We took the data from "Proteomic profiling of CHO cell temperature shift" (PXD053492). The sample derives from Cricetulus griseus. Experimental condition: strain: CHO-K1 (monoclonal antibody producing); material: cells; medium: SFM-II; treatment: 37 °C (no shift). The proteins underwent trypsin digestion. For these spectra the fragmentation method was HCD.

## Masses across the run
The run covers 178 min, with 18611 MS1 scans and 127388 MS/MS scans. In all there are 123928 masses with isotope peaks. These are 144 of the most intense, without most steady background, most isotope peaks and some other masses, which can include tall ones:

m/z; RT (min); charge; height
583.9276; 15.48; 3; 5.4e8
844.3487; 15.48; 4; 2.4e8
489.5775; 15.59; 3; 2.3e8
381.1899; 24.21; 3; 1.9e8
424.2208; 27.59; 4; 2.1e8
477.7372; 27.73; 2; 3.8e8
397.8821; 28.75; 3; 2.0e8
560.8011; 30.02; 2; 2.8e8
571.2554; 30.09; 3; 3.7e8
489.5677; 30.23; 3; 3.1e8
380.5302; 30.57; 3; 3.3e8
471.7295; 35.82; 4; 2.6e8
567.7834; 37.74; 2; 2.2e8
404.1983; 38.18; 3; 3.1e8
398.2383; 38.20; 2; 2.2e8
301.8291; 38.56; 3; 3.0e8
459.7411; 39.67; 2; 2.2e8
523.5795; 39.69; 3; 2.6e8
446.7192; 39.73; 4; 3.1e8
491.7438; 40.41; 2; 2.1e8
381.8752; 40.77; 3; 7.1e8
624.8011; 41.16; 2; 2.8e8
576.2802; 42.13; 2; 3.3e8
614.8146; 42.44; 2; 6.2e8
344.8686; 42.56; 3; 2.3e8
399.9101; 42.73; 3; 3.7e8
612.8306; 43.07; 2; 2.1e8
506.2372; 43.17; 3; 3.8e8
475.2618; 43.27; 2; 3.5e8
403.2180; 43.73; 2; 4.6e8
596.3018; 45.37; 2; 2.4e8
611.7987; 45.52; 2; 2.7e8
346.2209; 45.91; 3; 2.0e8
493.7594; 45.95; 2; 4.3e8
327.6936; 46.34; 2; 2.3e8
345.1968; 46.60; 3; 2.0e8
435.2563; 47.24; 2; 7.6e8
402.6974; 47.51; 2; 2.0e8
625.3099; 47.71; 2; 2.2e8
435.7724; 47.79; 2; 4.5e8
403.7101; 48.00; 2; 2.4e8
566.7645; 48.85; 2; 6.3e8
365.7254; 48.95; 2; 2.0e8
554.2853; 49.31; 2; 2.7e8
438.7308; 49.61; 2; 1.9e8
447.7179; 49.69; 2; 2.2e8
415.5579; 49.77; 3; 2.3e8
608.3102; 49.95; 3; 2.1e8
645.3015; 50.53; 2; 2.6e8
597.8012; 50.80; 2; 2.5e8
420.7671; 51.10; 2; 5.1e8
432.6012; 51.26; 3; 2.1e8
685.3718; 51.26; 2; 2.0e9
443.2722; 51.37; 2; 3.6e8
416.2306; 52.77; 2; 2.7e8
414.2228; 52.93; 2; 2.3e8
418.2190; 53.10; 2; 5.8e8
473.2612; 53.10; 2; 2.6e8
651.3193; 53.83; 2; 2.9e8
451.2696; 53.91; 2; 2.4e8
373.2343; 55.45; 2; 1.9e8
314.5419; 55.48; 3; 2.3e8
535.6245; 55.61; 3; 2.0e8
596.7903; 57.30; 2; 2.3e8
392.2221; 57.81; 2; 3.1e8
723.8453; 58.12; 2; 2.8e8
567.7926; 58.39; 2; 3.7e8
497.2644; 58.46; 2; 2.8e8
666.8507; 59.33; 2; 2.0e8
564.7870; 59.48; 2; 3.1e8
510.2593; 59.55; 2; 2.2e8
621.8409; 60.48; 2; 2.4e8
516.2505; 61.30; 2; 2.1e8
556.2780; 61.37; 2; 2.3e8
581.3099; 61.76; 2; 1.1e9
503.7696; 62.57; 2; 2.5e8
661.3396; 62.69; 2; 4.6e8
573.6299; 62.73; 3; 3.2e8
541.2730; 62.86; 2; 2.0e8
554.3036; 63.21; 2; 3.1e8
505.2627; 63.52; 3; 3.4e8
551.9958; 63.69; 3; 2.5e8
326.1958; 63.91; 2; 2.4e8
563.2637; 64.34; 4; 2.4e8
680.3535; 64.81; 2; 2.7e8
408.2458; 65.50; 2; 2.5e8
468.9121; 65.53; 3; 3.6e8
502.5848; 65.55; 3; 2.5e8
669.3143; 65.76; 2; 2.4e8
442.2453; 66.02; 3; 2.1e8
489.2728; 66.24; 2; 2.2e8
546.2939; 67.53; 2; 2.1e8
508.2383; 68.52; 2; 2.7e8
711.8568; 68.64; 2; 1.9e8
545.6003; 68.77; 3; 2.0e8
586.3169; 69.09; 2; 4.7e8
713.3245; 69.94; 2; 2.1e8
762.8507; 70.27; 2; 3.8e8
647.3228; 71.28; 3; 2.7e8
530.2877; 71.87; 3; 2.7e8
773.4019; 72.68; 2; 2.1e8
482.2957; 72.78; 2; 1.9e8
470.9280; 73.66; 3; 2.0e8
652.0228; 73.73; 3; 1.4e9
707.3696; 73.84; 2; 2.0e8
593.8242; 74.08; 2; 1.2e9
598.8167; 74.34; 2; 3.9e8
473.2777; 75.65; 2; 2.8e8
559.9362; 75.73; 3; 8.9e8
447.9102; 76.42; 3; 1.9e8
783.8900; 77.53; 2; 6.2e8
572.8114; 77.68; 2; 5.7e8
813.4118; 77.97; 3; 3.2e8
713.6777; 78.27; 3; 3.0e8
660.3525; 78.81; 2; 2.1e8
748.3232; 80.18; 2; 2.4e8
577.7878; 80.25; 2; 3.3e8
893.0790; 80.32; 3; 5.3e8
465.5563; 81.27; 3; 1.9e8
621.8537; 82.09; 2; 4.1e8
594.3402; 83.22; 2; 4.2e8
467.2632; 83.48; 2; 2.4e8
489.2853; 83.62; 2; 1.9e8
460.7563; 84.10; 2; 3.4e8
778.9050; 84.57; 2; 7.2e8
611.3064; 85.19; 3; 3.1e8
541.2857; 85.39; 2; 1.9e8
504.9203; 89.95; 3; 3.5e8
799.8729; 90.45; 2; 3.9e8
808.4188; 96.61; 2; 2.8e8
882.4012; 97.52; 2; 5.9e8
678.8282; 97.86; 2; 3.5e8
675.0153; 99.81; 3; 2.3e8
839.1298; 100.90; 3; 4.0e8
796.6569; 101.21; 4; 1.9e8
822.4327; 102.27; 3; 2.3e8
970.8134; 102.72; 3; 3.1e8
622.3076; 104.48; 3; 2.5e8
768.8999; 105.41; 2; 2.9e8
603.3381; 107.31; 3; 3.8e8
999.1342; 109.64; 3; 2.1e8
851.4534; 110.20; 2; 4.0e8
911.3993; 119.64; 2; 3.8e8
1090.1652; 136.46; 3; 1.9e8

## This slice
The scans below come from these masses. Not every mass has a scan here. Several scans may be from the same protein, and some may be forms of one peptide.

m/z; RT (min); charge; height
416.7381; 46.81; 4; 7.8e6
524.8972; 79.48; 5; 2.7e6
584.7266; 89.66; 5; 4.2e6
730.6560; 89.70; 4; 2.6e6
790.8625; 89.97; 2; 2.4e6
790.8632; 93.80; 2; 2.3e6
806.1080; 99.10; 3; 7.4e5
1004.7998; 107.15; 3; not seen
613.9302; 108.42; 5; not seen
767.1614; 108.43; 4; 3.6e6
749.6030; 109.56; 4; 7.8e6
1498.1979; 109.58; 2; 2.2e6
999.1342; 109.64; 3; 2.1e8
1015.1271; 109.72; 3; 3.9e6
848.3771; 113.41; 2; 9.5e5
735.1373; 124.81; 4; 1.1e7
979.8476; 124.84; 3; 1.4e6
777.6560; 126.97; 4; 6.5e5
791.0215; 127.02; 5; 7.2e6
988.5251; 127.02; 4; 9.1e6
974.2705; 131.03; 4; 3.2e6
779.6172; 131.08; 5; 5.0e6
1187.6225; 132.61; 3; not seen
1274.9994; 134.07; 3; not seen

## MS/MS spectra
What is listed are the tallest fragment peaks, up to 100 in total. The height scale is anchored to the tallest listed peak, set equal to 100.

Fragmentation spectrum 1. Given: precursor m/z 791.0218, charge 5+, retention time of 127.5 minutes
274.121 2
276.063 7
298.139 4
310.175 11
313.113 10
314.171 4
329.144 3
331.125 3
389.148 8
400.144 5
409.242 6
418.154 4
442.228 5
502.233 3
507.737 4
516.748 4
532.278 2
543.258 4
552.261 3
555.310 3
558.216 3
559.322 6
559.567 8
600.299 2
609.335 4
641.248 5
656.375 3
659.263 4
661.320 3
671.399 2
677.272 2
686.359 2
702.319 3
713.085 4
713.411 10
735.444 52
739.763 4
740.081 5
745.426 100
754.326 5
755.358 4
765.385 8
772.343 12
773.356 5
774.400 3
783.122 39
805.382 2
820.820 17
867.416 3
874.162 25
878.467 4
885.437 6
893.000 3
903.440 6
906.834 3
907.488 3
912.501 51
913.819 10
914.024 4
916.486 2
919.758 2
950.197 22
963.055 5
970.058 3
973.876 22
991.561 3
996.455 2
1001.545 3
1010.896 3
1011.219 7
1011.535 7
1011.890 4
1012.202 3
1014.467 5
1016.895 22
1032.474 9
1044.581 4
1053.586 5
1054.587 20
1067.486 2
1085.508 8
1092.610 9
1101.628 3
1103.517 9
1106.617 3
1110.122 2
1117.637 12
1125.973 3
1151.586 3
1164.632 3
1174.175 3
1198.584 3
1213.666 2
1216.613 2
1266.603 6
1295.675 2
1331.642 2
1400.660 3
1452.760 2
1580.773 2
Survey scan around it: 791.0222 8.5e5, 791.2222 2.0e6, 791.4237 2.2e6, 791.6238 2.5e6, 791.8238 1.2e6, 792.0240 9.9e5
Best hit: DGSASGTTLLEALDC(+57.02)ILPPTRPTDKPLRLPLQDVYK
How sure: 99%
Peak identities:
  274.12 int. C(+57.02)I
  276.06 int. DC(+57.02)
  310.18 y2
  313.11 b4-H2O
  314.17 int. LEA
  331.13 b4
  389.15 int. LDC(+57.02)
  400.14 b5-H2O
  409.24 y3
  418.15 b5
  442.23 int. PTDK
  502.23 int. LDC(+57.02)I
  558.22 b7-H2O
  659.26 b8-H2O
  671.40 y11^2
  677.27 b8
  713.09 y18^3
  735.44 y12^2
  745.43 y19^3
  772.34 b9-H2O
  783.12 y20^3
  820.82 y21^3
  874.16 y22^3
  885.44 b10-H2O
  903.44 b10
  912.50 y23^3
  950.20 y24^3
  970.06 y16^2
  973.88 y25^3
  1014.47 b11-H2O
  1016.90 y26^3
  1032.47 b11
  1054.59 y27^3
  1085.51 b12-H2O
  1103.52 b12
  1117.64 y19^2
  1125.97 y29^3
  1174.18 y20^2
  1198.58 b13-H2O
  1216.61 b13
  1331.64 b14

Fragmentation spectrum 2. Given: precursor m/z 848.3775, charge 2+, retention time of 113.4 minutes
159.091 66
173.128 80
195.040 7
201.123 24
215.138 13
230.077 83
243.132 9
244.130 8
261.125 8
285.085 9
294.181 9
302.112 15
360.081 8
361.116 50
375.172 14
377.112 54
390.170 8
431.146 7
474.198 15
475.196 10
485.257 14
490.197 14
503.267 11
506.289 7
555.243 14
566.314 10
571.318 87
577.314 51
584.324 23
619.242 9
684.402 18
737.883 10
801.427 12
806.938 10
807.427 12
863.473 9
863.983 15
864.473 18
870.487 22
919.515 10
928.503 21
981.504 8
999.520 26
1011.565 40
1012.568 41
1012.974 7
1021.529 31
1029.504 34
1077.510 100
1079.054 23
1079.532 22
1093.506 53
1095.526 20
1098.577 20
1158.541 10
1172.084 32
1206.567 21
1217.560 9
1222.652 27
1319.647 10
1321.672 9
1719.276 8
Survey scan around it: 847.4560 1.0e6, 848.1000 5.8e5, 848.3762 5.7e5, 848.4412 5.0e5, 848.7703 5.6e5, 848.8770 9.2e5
Best hit: DNM(+15.99)LEPSANMPWFK
How sure: 85%
Peak identities:
  159.09 immonium W
  230.08 b2
  294.18 y2
  375.17 int. NM(+15.99)L
  377.11 b3
  390.17 int. M(+15.99)LE
  490.20 b4
  555.24 b5-CH4SO
  577.31 y4
  619.24 b5
  1077.51 y9
  1206.57 y10
  1319.65 y11

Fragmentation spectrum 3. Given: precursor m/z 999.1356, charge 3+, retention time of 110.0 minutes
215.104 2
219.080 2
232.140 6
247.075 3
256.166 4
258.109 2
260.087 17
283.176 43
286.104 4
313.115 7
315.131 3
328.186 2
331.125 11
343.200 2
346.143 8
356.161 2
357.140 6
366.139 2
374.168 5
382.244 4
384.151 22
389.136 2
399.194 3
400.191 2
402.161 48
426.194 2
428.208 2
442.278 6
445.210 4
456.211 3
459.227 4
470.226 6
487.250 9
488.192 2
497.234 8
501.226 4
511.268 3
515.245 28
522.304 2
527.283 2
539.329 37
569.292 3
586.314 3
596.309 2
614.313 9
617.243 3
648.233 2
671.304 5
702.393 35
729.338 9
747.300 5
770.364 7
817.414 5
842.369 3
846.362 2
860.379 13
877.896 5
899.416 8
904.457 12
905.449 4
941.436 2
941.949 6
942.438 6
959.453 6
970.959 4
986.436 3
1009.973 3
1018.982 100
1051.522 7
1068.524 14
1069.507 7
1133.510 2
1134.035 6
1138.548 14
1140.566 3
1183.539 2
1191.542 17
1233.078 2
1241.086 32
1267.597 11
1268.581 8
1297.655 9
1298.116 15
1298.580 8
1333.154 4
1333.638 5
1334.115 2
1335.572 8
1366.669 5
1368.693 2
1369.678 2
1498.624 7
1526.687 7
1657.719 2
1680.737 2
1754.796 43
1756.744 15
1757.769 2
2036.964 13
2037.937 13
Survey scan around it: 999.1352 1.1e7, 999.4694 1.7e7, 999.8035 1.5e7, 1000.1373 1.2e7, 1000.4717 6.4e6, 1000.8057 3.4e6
Best hit: SGDAAIVDMVPGKPMC(+57.02)VESFSDYPPLGR
How sure: 99%
Peak identities:
  215.10 int. VD
  219.08 int. DM-CO
  232.14 y2
  247.08 int. DM
  256.17 int. AAI
  258.11 int. DAA
  260.09 b3
  283.18 int. PGK
  313.12 b4-H2O
  315.13 int. GDAA
  328.19 int. IVD
  331.13 b4
  346.14 int. VDM
  374.17 a5
  382.24 int. VPGK
  384.15 b5-H2O
  402.16 b5
  442.28 y4
  445.21 int. VDMV
  459.23 int. IVDM
  487.25 a6
  497.23 b6-H2O
  511.27 int. PGKPM
  515.25 b6
  522.30 y5-NH3
  539.33 y5
  596.31 b7-H2O
  614.31 b7
  617.24 int. PMC(+57.02)VE
  671.30 int. PGKPMC(+57.02)
  702.39 y6
  729.34 b8
  817.41 y7
  842.37 b9-H2O
  860.38 b9
  877.90 y15^2
  904.46 y8
  941.44 b10-H2O
  941.95 y16^2
  959.45 b10
  1009.97 y18-H2O^2
  1018.98 y18^2
  1051.52 y9
  1068.52 y19^2
  1134.04 y20^2
  1138.55 y10
  1191.54 y21^2
  1241.09 y22^2
  1267.60 y11
  1268.58 b24-H2O^2
  1333.15 y24^2
  1366.67 y12
  1526.69 y13
  1657.72 y14
  1754.80 y15
  2036.96 y18

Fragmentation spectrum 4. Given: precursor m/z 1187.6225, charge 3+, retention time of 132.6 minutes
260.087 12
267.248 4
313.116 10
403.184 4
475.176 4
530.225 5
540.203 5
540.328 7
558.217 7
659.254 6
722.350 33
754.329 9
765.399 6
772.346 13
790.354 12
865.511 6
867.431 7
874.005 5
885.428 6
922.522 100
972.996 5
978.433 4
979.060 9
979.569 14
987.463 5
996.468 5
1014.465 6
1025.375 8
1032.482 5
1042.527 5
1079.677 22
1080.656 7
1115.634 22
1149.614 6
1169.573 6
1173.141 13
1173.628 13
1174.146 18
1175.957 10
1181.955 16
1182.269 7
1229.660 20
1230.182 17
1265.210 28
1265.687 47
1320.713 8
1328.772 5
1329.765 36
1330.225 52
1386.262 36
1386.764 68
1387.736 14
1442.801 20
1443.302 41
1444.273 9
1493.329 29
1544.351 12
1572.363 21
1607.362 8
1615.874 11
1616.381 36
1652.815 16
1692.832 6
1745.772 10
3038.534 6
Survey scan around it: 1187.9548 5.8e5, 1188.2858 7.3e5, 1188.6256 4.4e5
Compared with scan 1, the neutral mass is about 390.23 Da lighter. The peaks in common include scan 1's b11. Shifted by that mass, divided by the ion's charge: scan 1's y12^2 to 540.33 (y9^2 here), y19^2 to 922.52 (y16^2 here), y20^2 to 979.06 (y17^2 here).
Best hit: DGSASGTTLLEALDC(+57.02)ILPPTRPTDKPLRLPLQD
How sure: 90%
Peak identities:
  260.09 b3
  313.12 b4-H2O
  475.18 b6
  540.33 y9^2
  558.22 b7-H2O
  659.25 b8-H2O
  772.35 b9-H2O
  790.35 b9
  874.01 y15^2
  885.43 b10-H2O
  922.52 y16^2
  979.06 y17^2
  979.57 y17^2+i
  1014.47 b11-H2O
  1032.48 b11
  1079.68 y9
  1115.63 y19^2
  1173.14 y20^2
  1181.96 prec-NH3^3
  1229.66 y21^2
  1265.21 y22^2
  1320.71 y23-H2O^2
  1386.26 y24^2
  1386.76 y24^2+i
  1442.80 y25^2
  1443.30 y25^2+i
  1493.33 y26^2
  1572.36 y28^2
  1607.36 y29-NH3^2
  1615.87 y29^2
  1616.38 y29^2+i

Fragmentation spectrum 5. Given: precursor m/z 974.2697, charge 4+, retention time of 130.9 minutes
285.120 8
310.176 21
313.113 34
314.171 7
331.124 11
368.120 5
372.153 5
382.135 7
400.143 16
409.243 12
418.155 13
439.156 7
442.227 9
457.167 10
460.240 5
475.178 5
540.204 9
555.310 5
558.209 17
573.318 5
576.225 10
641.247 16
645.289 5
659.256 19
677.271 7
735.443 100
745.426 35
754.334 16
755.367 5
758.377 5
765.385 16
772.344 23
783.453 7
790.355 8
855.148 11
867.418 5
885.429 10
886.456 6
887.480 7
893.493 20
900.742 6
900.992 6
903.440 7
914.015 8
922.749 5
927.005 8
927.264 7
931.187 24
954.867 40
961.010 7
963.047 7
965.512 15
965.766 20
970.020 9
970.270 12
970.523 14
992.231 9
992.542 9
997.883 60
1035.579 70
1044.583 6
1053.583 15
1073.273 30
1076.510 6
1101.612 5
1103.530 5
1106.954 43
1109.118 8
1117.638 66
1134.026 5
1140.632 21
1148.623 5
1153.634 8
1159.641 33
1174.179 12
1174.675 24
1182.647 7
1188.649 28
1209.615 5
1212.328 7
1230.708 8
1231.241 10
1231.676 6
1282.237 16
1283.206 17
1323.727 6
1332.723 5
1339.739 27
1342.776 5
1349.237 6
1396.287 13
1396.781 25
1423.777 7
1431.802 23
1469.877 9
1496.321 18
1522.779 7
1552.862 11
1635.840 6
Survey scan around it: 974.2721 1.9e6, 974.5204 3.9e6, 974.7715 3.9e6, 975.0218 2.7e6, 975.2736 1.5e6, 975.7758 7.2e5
Against scan 1, the neutral mass is about 57.02 Da lighter. Shared peaks include that scan's b10, b12, y2, y3, y12^2, y19^2, y19^3 and y20^2. Moved by the same mass, divided by the ion's charge: that scan's y22^3 to 855.15, y23^3 to 893.49, y24^3 to 931.19, y25^3 to 954.87, y26^3 to 997.88.
Best hit: DGSASGTTLLEALDCILPPTRPTDKPLRLPLQDVYK
How sure: 99%
Peak identities:
  310.18 y2
  313.11 b4-H2O
  314.17 int. LEA
  331.12 b4
  400.14 b5-H2O
  409.24 y3
  418.16 b5
  442.23 int. PTDK
  457.17 b6-H2O
  475.18 b6
  558.21 b7-H2O
  576.23 b7
  659.26 b8-H2O
  677.27 b8
  735.44 y12^2
  745.43 y19^3
  772.34 b9-H2O
  790.36 b9
  855.15 y22^3
  885.43 b10-H2O
  893.49 y23^3
  903.44 b10
  931.19 y24^3
  954.87 y25^3
  970.02 prec-NH3^4
  970.27 prec-NH3^4+i
  970.52 prec-NH3^4+2i
  997.88 y26^3
  1035.58 y27^3
  1073.27 y28^3
  1103.53 b12
  1106.95 y29^3
  1109.12 y19-NH3^2
  1117.64 y19^2
  1140.63 y30^3
  1159.64 y31^3
  1174.18 y20^2
  1174.68 y20^2+i
  1188.65 y32^3
  1212.33 y33^3
  1230.71 y21^2
  1282.24 y22^2
  1339.74 y23^2
  1396.29 y24^2
  1396.78 y24^2+i
  1431.80 y25^2
  1469.88 y12
  1496.32 y26^2
  1552.86 y27^2

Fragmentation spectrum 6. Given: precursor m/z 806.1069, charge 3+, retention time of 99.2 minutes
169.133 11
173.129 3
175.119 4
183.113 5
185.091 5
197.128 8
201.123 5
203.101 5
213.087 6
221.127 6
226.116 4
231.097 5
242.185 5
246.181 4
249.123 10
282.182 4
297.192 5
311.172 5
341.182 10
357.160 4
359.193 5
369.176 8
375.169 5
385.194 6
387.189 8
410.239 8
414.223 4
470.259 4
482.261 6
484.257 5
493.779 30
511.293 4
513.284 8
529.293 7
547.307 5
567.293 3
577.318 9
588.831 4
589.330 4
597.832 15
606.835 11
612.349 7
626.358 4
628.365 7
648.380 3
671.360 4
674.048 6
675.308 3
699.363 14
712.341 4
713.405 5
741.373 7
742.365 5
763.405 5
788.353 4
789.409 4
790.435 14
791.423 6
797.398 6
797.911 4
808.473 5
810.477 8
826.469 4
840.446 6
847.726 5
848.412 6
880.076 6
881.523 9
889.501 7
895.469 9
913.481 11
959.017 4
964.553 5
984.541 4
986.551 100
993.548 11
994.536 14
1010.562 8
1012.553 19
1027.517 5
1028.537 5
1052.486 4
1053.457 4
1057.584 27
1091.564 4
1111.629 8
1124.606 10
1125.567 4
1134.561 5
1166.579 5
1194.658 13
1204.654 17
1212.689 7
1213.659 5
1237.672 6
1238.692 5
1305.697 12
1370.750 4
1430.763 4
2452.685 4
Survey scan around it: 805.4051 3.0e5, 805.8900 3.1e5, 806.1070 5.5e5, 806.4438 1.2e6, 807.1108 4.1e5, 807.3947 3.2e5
Best hit: ETGVLKPGMVVTFAPVNVTTEVK
How sure: 99%
Peak identities:
  169.13 int. PV-CO
  173.13 int. VT-CO
  183.11 int. VT-H2O
  197.13 int. PV
  201.12 int. VT
  203.10 a2
  213.09 b2-H2O
  221.13 int. TF-CO
  231.10 b2
  242.19 int. LK
  246.18 y2
  249.12 int. TF
  311.17 int. PVN
  359.19 a4
  369.18 b4-H2O
  387.19 b4
  410.24 int. PVNV
  482.26 b5-H2O
  484.26 int. PGMVV
  493.78 y9^2
  529.29 y10^2
  547.31 b11-H2O^2
  577.32 y5
  597.83 b12-H2O^2
  606.84 b12^2
  628.37 b6
  671.36 b13-H2O^2
  790.44 y7
  889.50 y8
  895.47 b9-H2O
  913.48 b9
  959.02 y18^2
  986.55 y9
  994.54 b10-H2O
  1012.55 b10
  1057.58 y10
  1111.63 b11
  1194.66 b12-H2O
  1204.65 y11
  1212.69 b12
  1305.70 y12
  1430.76 b14

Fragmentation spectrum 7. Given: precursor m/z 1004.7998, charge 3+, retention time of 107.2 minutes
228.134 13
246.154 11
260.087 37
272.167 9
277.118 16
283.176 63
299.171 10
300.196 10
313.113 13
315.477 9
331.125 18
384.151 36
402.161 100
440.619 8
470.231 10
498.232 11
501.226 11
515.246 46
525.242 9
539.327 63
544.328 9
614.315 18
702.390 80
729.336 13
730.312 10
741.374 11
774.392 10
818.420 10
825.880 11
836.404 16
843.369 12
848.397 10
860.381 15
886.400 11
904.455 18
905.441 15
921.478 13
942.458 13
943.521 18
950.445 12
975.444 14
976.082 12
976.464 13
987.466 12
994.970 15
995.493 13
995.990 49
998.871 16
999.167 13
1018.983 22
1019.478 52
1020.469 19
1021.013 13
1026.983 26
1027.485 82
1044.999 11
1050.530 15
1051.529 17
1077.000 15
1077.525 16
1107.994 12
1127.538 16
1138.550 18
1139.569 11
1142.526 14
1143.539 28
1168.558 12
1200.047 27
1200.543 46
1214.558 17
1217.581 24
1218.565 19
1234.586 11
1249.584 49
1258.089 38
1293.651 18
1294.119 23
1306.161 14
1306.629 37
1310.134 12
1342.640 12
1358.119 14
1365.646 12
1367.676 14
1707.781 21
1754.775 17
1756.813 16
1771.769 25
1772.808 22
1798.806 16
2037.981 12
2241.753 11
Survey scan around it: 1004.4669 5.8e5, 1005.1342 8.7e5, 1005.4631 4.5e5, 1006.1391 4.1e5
Best hit: not identified

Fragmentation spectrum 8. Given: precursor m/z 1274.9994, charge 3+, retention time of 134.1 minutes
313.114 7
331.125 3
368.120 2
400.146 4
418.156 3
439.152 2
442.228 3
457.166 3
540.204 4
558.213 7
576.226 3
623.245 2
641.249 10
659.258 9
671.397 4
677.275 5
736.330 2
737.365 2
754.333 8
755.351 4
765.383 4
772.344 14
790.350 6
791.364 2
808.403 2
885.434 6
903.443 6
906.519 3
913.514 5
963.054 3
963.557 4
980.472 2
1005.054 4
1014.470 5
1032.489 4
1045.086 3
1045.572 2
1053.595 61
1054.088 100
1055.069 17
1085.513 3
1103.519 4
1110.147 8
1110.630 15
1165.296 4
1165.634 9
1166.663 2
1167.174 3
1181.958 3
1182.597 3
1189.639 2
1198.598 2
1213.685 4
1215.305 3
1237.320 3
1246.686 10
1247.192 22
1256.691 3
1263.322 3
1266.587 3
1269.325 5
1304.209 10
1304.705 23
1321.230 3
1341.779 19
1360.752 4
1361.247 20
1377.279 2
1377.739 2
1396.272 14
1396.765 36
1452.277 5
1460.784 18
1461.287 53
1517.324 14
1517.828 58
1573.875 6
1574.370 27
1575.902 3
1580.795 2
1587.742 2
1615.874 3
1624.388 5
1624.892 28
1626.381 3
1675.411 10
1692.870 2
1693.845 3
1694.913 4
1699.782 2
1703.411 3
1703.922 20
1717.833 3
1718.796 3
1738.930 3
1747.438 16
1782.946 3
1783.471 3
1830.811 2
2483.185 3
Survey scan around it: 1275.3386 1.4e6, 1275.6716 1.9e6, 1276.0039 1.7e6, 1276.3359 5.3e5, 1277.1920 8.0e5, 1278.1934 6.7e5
Against scan 5, this peptide measures about 71.07 Da lighter. Shared peaks include scan 5's b4, b5, b7, b8, b9, b10 and b12. Shifted by that mass, divided by the ion's charge: scan 5's y22^2 to 1246.69 (y21^2 here), y23^2 to 1304.21 (y22^2 here), y24^2 to 1360.75 (y23^2 here), y25^2 to 1396.27 (y24^2 here), y26^2 to 1460.78 (y25^2 here).
Best hit: DGSASGTTLLEALDC(+57.02)ILPPTRPTDKPLRLPLQDVY
How sure: 90%
Peak identities:
  313.11 b4-H2O
  331.13 b4
  400.15 b5-H2O
  418.16 b5
  442.23 int. PTDK
  457.17 b6-H2O
  558.21 b7-H2O
  576.23 b7
  659.26 b8-H2O
  671.40 y11^2
  677.28 b8
  772.34 b9-H2O
  790.35 b9
  885.43 b10-H2O
  903.44 b10
  1005.05 y17^2
  1014.47 b11-H2O
  1032.49 b11
  1045.09 y18-NH3^2
  1053.60 y18^2
  1054.09 y18^2+i
  1085.51 b12-H2O
  1103.52 b12
  1110.15 y19^2
  1166.66 y20^2
  1167.17 y20^2+i
  1198.60 b13-H2O
  1213.69 y10
  1246.69 y21^2
  1247.19 y21^2+i
  1269.33 prec-NH3^3
  1304.21 y22^2
  1304.71 y22^2+i
  1341.78 y11
  1360.75 y23^2
  1396.27 y24^2
  1396.77 y24^2+i
  1452.28 y25-NH3^2
  1460.78 y25^2
  1461.29 y25^2+i
  1517.32 y26^2
  1573.88 y27^2
  1615.87 y28-NH3^2
  1624.39 y28^2
  1694.91 y30-NH3^2
  1703.41 y30^2
  1717.83 b17

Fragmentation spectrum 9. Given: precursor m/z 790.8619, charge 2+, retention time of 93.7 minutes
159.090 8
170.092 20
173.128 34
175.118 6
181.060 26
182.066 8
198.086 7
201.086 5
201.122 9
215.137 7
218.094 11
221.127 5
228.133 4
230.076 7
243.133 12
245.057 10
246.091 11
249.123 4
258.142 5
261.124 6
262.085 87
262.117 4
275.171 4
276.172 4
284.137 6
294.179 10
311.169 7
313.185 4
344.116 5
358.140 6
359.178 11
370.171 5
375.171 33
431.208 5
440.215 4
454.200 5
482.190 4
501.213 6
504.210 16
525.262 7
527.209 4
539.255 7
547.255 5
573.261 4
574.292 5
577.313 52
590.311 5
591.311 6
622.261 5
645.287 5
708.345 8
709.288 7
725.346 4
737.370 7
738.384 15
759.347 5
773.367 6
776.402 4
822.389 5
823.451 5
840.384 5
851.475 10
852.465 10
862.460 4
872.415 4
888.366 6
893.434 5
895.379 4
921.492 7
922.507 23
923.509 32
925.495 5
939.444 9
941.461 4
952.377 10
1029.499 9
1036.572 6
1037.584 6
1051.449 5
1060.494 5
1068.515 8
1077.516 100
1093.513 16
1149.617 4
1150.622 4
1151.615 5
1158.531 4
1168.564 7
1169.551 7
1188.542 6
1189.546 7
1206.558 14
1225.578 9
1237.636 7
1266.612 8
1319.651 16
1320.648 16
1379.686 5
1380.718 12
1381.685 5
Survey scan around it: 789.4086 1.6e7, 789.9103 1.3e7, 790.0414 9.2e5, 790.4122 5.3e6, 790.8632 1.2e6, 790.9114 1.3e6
Against scan 2, this peptide measures about 115.03 Da lighter. The peaks in common include scan 2's y2, y4, y9, y10 and y11. Moved by the same mass: that scan's b3 to 262.09 (b2 here), b4 to 375.17 (b3 here), b5 to 504.21 (b4 here).
Best hit: NM(+15.99)LEPSANMPWFK
How sure: 99%
Peak identities:
  159.09 immonium W
  198.09 b2-CH4SO
  245.06 b2-NH3
  262.09 b2
  276.17 y2-H2O
  294.18 y2
  311.17 b3-CH4SO
  358.14 b3-NH3
  370.17 int. PSAN
  375.17 b3
  431.21 int. PWF
  440.22 b4-CH4SO
  501.21 int. PSANM
  504.21 b4
  539.26 y9^2
  577.31 y4
  708.35 y5
  759.35 b7
  822.39 y6
  893.43 y7
  1060.49 y9-NH3
  1077.52 y9
  1188.54 y10-H2O
  1189.55 y10-NH3
  1206.56 y10
  1319.65 y11
  1320.65 y11+i

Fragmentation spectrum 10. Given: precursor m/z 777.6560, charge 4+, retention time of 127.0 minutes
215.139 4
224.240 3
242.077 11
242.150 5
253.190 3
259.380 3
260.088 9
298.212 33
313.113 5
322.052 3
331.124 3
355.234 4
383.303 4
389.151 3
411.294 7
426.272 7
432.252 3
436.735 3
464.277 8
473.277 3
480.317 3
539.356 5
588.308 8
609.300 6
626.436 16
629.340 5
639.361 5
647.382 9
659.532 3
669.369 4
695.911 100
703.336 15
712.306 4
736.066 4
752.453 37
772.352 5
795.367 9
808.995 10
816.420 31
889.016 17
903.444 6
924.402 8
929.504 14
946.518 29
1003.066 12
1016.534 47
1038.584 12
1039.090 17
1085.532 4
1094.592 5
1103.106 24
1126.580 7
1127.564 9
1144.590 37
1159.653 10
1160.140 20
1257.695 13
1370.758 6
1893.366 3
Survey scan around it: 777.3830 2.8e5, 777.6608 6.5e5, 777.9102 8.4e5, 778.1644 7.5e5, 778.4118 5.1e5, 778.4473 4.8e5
Against scan 4, this peptide measures about 453.25 Da lighter. Shared peaks include scan 4's b3. Shifted by that mass, divided by the ion's charge: that scan's y9 to 626.44 (y5 here), y15^2 to 647.38 (y11^2 here), y16^2 to 695.91 (y12^2 here), y19^2 to 889.02 (y15^2 here), y20^2 to 946.52 (y16^2 here).
Best hit: DGSASGTTLLEALDC(+57.02)ILPPTRPTDKPLRL
How sure: 90%
Peak identities:
  215.14 int. TL
  242.08 b3-H2O
  260.09 b3
  313.11 b4-H2O
  331.12 b4
  389.15 int. LDC(+57.02)
  464.28 y12^3
  626.44 y5
  647.38 y11^2
  695.91 y12^2
  752.45 y13^2
  772.35 b9-H2O
  809.00 y14^2
  889.02 y15^2
  903.44 b10
  946.52 y16^2
  1003.07 y17^2
  1038.58 y18^2
  1039.09 y18^2+i
  1094.59 y19-NH3^2
  1103.11 y19^2
  1159.65 y20^2
  1257.70 y22-H2O^2

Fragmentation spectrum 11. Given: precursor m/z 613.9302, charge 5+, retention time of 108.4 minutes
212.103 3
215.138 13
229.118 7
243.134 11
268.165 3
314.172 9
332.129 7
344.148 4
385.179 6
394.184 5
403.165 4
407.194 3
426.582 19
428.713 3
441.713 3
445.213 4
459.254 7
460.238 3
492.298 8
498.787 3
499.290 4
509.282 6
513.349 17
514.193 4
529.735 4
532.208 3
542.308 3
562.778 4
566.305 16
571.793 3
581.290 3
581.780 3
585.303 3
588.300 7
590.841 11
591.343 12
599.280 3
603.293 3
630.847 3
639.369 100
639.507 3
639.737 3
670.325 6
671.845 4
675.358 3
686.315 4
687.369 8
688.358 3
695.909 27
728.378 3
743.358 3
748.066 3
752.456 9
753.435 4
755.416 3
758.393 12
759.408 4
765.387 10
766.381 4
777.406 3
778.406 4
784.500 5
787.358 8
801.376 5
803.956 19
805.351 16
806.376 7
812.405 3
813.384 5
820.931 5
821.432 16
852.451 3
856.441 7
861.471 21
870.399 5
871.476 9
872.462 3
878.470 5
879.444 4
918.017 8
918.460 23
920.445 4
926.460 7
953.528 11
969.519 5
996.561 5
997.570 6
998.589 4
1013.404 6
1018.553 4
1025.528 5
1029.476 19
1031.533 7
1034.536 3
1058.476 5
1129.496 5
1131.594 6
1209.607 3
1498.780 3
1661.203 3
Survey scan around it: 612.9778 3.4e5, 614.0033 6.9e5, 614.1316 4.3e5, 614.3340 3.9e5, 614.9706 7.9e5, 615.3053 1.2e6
Best hit: KDGSASGTTLLEALDCILPPTRPTDKPLR
How sure: 90%
Peak identities:
  215.14 int. TL
  229.12 int. LD
  243.13 int. LE
  314.17 int. LEA
  332.13 int. LDC
  344.15 b8-NH3^2
  394.18 b9-H2O^2
  403.17 int. ALDC
  426.58 y11^3
  445.21 int. LDCI
  513.35 y4
  590.84 y10^2
  591.34 y10^2+i
  639.37 y11^2
  686.32 b8-H2O
  695.91 y12^2
  752.46 y13^2
  787.36 b9-H2O
  803.96 y14^2
  861.47 y15^2
  918.02 y16^2
  918.46 b10
  953.53 y17^2
  1031.53 b11

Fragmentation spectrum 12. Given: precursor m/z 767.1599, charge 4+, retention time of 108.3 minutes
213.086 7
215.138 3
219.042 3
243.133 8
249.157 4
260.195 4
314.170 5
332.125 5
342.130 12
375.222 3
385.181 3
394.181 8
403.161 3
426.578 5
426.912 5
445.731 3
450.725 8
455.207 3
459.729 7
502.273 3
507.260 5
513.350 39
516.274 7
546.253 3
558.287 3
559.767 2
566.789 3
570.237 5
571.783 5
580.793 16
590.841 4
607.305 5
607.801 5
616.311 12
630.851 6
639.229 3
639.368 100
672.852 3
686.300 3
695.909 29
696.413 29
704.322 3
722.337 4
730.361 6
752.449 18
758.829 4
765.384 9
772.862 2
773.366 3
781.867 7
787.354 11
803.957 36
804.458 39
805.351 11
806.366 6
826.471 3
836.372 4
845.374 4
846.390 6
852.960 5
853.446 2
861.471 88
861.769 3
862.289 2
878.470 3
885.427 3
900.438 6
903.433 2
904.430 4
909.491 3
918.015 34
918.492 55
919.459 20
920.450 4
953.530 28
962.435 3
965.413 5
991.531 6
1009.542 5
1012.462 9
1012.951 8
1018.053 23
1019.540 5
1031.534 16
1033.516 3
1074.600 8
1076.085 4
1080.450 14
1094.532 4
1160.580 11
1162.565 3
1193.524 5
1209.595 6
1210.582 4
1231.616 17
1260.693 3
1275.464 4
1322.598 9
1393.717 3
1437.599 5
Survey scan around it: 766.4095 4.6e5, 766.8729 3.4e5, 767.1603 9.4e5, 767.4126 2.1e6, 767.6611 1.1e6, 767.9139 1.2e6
The same neutral mass as scan 11, in a different charge state and at about the same time. Recurring here: that scan's y11^2, y11^3, y12^2, y13^2, y14^2, y15^2, y16^2 and y17^2.
Best hit: KDGSASGTTLLEALDCILPPTRPTDKPLR
How sure: 99%
Peak identities:
  215.14 int. TL
  219.04 int. DC
  243.13 int. LE
  314.17 int. LEA
  332.13 int. LDC
  394.18 b9-H2O^2
  403.16 int. ALDC
  426.58 y11^3
  426.91 y11^3+i
  450.73 b10-H2O^2
  459.73 b10^2
  507.26 b11-H2O^2
  513.35 y4
  516.27 b11^2
  546.25 b6
  571.78 b12-H2O^2
  580.79 b12^2
  590.84 y10^2
  607.31 b13-H2O^2
  607.80 b13-NH3^2
  616.31 b13^2
  630.85 y11-NH3^2
  639.37 y11^2
  672.85 b14^2
  695.91 y12^2
  696.41 y12^2+i
  704.32 b8
  730.36 b15^2
  752.45 y13^2
  772.86 b16-H2O^2
  773.37 b16-H2O^2+i
  781.87 b16^2
  787.35 b9-H2O
  803.96 y14^2
  804.46 y14^2+i
  826.47 y7
  852.96 y15-NH3^2
  861.47 y15^2
  900.44 b10-H2O
  909.49 y16-NH3^2
  918.02 y16^2
  953.53 y17^2
  1009.54 y18-NH3^2
  1018.05 y18^2
  1031.53 b11
  1033.52 b21-H2O^2
  1074.60 y19^2
  1160.58 b12
  1231.62 b13
  1260.69 y23^2

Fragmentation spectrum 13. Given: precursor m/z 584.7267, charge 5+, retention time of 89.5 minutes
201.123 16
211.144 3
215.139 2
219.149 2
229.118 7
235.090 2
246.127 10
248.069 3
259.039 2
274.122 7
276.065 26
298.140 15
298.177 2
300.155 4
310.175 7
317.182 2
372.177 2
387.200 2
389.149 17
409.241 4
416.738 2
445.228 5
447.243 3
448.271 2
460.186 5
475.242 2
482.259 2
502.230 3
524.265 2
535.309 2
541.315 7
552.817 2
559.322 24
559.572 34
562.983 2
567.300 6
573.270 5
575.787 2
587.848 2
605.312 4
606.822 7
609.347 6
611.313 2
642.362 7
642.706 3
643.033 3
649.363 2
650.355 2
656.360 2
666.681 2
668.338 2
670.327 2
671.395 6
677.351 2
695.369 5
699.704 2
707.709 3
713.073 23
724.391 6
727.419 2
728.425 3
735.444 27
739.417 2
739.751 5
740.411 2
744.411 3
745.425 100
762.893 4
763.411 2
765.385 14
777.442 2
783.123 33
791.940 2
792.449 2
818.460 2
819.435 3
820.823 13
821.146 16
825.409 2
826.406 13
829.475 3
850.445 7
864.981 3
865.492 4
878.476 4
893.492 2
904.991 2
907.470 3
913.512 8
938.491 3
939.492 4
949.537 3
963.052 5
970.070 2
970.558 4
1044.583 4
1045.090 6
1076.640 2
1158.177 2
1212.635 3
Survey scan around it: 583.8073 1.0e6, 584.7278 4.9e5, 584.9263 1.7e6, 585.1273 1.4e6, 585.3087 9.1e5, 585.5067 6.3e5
Against scan 5, the neutral mass is about 974.45 Da lighter. The peaks in common include scan 5's y2, y3, y12^2 and y19^3.
Best hit: ALDC(+57.02)ILPPTRPTDKPLRLPLQDVYK
How sure: 90%
Peak identities:
  300.16 b3
  310.18 y2
  389.15 int. LDC(+57.02)
  409.24 y3
  460.19 b4
  502.23 int. LDC(+57.02)I
  524.27 y4
  573.27 b5
  650.36 int. PPTRPT
  668.34 b6-H2O
  671.40 y11^2
  713.07 y18^3
  735.44 y12^2
  745.43 y19^3
  765.39 b7-H2O
  783.12 y20^3
  820.82 y21^3
  970.07 y16^2

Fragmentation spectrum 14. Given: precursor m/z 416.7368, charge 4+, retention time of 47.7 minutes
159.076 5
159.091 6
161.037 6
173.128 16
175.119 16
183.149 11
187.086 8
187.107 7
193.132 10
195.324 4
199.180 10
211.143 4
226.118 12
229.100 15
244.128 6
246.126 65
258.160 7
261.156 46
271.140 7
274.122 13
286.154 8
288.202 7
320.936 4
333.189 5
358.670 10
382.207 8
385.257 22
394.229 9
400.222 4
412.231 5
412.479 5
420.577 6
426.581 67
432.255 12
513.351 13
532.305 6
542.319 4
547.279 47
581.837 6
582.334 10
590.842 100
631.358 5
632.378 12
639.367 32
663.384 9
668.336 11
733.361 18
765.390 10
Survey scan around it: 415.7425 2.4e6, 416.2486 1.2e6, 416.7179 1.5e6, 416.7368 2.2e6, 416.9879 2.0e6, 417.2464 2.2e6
Compared with scan 12, the neutral mass is about 1401.69 Da lighter. Shared peaks include that scan's y4, y10^2, y11^2 and y11^3.
Best hit: C(+57.02)ILPPTRPTDKPLR
How sure: 99%
Peak identities:
  175.12 y1
  183.15 int. LP-CO
  193.13 y3^2
  211.14 int. LP
  244.13 int. DK
  246.13 a2
  274.12 b2
  288.20 y2
  385.26 y3
  394.23 y10^3
  412.23 prec-H2O^4
  412.48 prec-NH3^4
  426.58 y11^3
  513.35 y4
  542.32 y9^2
  581.84 y10-H2O^2
  582.33 y10-NH3^2
  590.84 y10^2
  639.37 y11^2
  668.34 int. PTRPTD

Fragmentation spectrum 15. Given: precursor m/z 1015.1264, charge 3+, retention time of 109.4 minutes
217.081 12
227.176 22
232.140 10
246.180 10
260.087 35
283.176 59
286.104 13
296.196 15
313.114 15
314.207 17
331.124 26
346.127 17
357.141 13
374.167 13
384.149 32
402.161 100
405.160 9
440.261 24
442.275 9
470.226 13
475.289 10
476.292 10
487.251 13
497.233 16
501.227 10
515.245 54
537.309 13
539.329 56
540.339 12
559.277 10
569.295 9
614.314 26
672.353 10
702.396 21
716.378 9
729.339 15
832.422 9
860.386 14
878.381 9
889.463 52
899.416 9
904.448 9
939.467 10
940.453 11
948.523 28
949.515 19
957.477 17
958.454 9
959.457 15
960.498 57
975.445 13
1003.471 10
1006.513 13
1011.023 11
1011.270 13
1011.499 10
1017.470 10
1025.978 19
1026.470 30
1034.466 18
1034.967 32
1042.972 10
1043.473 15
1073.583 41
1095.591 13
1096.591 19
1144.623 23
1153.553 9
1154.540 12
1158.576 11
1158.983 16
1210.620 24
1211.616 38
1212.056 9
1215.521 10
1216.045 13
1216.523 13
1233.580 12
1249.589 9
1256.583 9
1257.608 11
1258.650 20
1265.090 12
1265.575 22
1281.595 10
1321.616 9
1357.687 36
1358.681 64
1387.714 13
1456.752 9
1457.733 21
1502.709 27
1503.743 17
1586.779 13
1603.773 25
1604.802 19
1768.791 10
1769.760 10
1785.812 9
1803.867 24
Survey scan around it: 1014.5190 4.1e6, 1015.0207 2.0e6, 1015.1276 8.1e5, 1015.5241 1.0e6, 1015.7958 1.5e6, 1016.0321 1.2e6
Best hit: SGDAAIVDMVP(+15.99)GKPM(+31.99)C(+57.02)VESFSDYPPLGR
How sure: 30%
Other contenders: SGDAAIVDM(+15.99)VPGKPM(+31.99)C(+57.02)VESFSDYPPLGR (10%)
Positional isomers that this scan does not fully resolve.
Peak identities for the first candidate:
  232.14 y2
  260.09 b3
  283.18 int. GKP
  313.11 b4-H2O
  331.12 b4
  374.17 a5
  384.15 b5-H2O
  402.16 b5
  442.28 y4
  487.25 a6
  497.23 b6-H2O
  515.25 b6
  539.33 y5
  614.31 b7
  702.40 y6
  729.34 b8
  860.39 b9
  904.45 y8
  959.46 b10
  1034.47 y18-NH3^2
  1034.97 y18-NH3^2+i
  1042.97 y18^2
  1043.47 y18^2+i
  1249.59 y11-H2O
  1257.61 b13
  1321.62 y23^2
  1769.76 y15-NH3

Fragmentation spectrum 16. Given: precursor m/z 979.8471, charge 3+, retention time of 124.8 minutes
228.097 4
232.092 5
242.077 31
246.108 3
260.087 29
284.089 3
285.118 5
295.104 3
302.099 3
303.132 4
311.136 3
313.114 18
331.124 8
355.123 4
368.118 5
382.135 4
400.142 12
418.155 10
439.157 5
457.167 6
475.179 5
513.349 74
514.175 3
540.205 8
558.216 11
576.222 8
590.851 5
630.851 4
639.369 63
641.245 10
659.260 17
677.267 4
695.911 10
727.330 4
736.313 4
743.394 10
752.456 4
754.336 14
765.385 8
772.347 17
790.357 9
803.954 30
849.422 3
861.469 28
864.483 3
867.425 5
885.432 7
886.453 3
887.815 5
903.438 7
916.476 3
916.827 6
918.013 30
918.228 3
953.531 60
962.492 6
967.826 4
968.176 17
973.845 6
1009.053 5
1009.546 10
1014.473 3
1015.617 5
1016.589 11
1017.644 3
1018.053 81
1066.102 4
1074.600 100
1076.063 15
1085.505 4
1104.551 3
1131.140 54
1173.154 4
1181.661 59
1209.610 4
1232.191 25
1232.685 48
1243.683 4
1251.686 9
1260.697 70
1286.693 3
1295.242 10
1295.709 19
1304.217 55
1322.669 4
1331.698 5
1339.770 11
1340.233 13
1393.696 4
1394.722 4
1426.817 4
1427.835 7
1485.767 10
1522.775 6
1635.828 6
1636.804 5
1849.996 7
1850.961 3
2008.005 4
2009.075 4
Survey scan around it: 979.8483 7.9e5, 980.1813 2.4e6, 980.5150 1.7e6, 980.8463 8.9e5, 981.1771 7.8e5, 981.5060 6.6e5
Compared with scan 12, this peptide measures about 128.09 Da lighter. Shared peaks include that scan's y13^2, y14^2, y15^2, y16^2, y17^2, y18^2, y19^2 and y23^2. Moved by the same mass: that scan's b6 to 418.16 (b5 here), b8 to 576.22 (b7 here), b11 to 903.44 (b10 here).
Best hit: DGSASGTTLLEALDCILPPTRPTDKPLR
How sure: 99%
Peak identities:
  228.10 int. SAS-H2O
  232.09 a3
  242.08 b3-H2O
  246.11 int. SAS
  260.09 b3
  303.13 a4
  313.11 b4-H2O
  331.12 b4
  400.14 b5-H2O
  418.16 b5
  457.17 b6-H2O
  475.18 b6
  513.35 y4
  558.22 b7-H2O
  576.22 b7
  590.85 y10^2
  630.85 y11-NH3^2
  639.37 y11^2
  659.26 b8-H2O
  677.27 b8
  695.91 y12^2
  752.46 y13^2
  772.35 b9-H2O
  790.36 b9
  803.95 y14^2
  861.47 y15^2
  885.43 b10-H2O
  903.44 b10
  918.01 y16^2
  953.53 y17^2
  973.85 prec-H2O^3
  1009.05 y18-H2O^2
  1009.55 y18-NH3^2
  1014.47 b11-H2O
  1018.05 y18^2
  1074.60 y19^2
  1085.51 b12-H2O
  1131.14 y20^2
  1173.15 y21-NH3^2
  1181.66 y21^2
  1232.19 y22^2
  1232.69 y22^2+i
  1251.69 y23-H2O^2
  1260.70 y23^2
  1295.71 y24-NH3^2
  1304.22 y24^2

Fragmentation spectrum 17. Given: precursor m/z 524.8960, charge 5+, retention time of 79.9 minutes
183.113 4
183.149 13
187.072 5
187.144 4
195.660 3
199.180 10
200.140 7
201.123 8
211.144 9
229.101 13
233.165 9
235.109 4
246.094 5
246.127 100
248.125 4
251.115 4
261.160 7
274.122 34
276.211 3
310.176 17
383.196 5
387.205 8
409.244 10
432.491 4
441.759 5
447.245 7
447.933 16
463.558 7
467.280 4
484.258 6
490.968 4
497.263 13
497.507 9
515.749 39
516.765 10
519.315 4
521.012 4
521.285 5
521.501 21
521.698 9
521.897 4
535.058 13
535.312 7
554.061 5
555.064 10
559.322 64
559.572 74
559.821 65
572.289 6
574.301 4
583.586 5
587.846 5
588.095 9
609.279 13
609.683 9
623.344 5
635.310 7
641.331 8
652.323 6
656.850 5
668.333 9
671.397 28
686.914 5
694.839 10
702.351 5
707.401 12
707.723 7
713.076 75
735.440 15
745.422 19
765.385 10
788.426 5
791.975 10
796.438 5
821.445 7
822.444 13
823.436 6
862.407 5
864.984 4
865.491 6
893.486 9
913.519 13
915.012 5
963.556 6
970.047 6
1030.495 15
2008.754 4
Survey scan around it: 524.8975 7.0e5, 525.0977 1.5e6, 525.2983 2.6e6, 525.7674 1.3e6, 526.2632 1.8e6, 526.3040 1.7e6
Against scan 13, the neutral mass is about 299.15 Da lighter. Recurring here: that scan's y2, y3, y11^2, y12^2 and y18^3. Moved by the same mass: scan 13's b5 to 274.12 (b2 here).
Best hit: C(+57.02)ILPPTRPTDKPLRLPLQDVYK
How sure: 90%
Peak identities:
  246.13 a2
  274.12 b2
  310.18 y2
  387.21 b3
  409.24 y3
  447.93 y11^3
  484.26 b4
  652.32 y5
  668.33 int. PTRPTD
  671.40 y11^2
  713.08 y18^3
  735.44 y12^2

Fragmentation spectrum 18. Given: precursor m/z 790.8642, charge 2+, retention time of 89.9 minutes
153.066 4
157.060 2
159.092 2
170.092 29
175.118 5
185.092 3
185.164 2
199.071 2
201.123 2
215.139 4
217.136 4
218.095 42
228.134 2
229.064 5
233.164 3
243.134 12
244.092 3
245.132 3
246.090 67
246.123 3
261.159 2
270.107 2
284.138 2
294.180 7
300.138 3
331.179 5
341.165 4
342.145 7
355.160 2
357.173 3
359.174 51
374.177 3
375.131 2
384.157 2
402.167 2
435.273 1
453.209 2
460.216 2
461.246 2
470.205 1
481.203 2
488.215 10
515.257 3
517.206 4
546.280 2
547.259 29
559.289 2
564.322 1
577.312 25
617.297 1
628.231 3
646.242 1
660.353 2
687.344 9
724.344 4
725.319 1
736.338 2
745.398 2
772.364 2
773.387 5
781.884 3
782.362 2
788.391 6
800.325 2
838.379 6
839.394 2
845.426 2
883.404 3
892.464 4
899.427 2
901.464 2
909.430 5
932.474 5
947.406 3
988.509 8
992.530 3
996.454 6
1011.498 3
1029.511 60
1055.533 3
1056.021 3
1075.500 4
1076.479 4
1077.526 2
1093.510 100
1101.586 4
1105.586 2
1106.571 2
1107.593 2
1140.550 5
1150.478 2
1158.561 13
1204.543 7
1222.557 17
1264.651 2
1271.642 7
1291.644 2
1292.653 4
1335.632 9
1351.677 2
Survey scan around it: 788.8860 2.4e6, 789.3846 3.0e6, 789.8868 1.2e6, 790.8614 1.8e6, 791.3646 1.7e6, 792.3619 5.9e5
Best hit: NMLEPSANM(+15.99)PWFK
How sure: 99%
Peak identities:
  159.09 immonium W
  185.09 int. PS
  215.14 int. LE-CO
  217.14 int. ML-CO
  218.10 a2
  229.06 b2-NH3
  243.13 int. LE
  245.13 int. ML
  246.09 b2
  284.14 int. PW
  294.18 y2
  331.18 a3
  341.17 b3-H2O
  342.15 b3-NH3
  359.17 b3
  470.21 b4-H2O
  488.22 b4
  515.26 y9-CH4SO^2
  517.21 int. PSANM(+15.99)
  547.26 y9^2
  577.31 y4
  724.34 y5
  725.32 b7-H2O
  845.43 y7-CH4SO
  909.43 y7
  996.45 y8
  1029.51 y9-CH4SO
  1075.50 y9-H2O
  1076.48 y9-NH3
  1093.51 y9
  1158.56 y10-CH4SO
  1204.54 y10-H2O
  1222.56 y10
  1271.64 y11-CH4SO
  1335.63 y11

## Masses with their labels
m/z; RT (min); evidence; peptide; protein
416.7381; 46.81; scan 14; C(+57.02)ILPPTRPTDKPLR; EEF1A1
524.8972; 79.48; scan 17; C(+57.02)ILPPTRPTDKPLRLPLQDVYK; EEF1A1
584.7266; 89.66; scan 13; ALDC(+57.02)ILPPTRPTDKPLRLPLQDVYK; EEF1A1
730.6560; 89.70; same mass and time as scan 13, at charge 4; ALDC(+57.02)ILPPTRPTDKPLRLPLQDVYK; EEF1A1
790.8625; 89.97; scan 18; NMLEPSANM(+15.99)PWFK; EEF1A1
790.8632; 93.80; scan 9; NM(+15.99)LEPSANMPWFK; EEF1A1
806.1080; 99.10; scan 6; ETGVLKPGMVVTFAPVNVTTEVK; EEF1A1
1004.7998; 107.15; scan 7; unknown; -
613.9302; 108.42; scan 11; KDGSASGTTLLEALDCILPPTRPTDKPLR; EEF1A1
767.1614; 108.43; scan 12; KDGSASGTTLLEALDCILPPTRPTDKPLR; EEF1A1
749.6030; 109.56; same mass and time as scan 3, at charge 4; SGDAAIVDMVPGKPMC(+57.02)VESFSDYPPLGR; EEF1A1
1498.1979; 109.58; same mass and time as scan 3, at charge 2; SGDAAIVDMVPGKPMC(+57.02)VESFSDYPPLGR; EEF1A1
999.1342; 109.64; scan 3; SGDAAIVDMVPGKPMC(+57.02)VESFSDYPPLGR; EEF1A1
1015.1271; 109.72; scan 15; SGDAAIVDMVP(+15.99)GKPM(+31.99)C(+57.02)VESFSDYPPLGR (only a guess); EEF1A1, if the peptide is right
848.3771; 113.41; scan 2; DNM(+15.99)LEPSANMPWFK; EEF1A1
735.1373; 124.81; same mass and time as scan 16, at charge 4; DGSASGTTLLEALDCILPPTRPTDKPLR; EEF1A1
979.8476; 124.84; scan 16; DGSASGTTLLEALDCILPPTRPTDKPLR; EEF1A1
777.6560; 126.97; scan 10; DGSASGTTLLEALDC(+57.02)ILPPTRPTDKPLRL; EEF1A1
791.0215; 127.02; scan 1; DGSASGTTLLEALDC(+57.02)ILPPTRPTDKPLRLPLQDVYK; EEF1A1
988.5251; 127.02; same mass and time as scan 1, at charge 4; DGSASGTTLLEALDC(+57.02)ILPPTRPTDKPLRLPLQDVYK; EEF1A1
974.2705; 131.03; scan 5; DGSASGTTLLEALDCILPPTRPTDKPLRLPLQDVYK; EEF1A1
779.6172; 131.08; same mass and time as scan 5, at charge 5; DGSASGTTLLEALDCILPPTRPTDKPLRLPLQDVYK; EEF1A1
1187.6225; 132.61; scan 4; DGSASGTTLLEALDC(+57.02)ILPPTRPTDKPLRLPLQD; EEF1A1
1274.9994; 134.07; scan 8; DGSASGTTLLEALDC(+57.02)ILPPTRPTDKPLRLPLQDVY; EEF1A1

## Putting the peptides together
- Scans 1, 2, 3, 4, 5, 6, 8, 9, 10, 11, 12, 13, 14, 16, 17 and 18: 13 peptides of Elongation factor 1-alpha 1 (EEF1A1, P62629). These scans cover residues 199-212, 219-255, 268-290 and 396-423 of its 462 residues. Scan 15 may belong here too.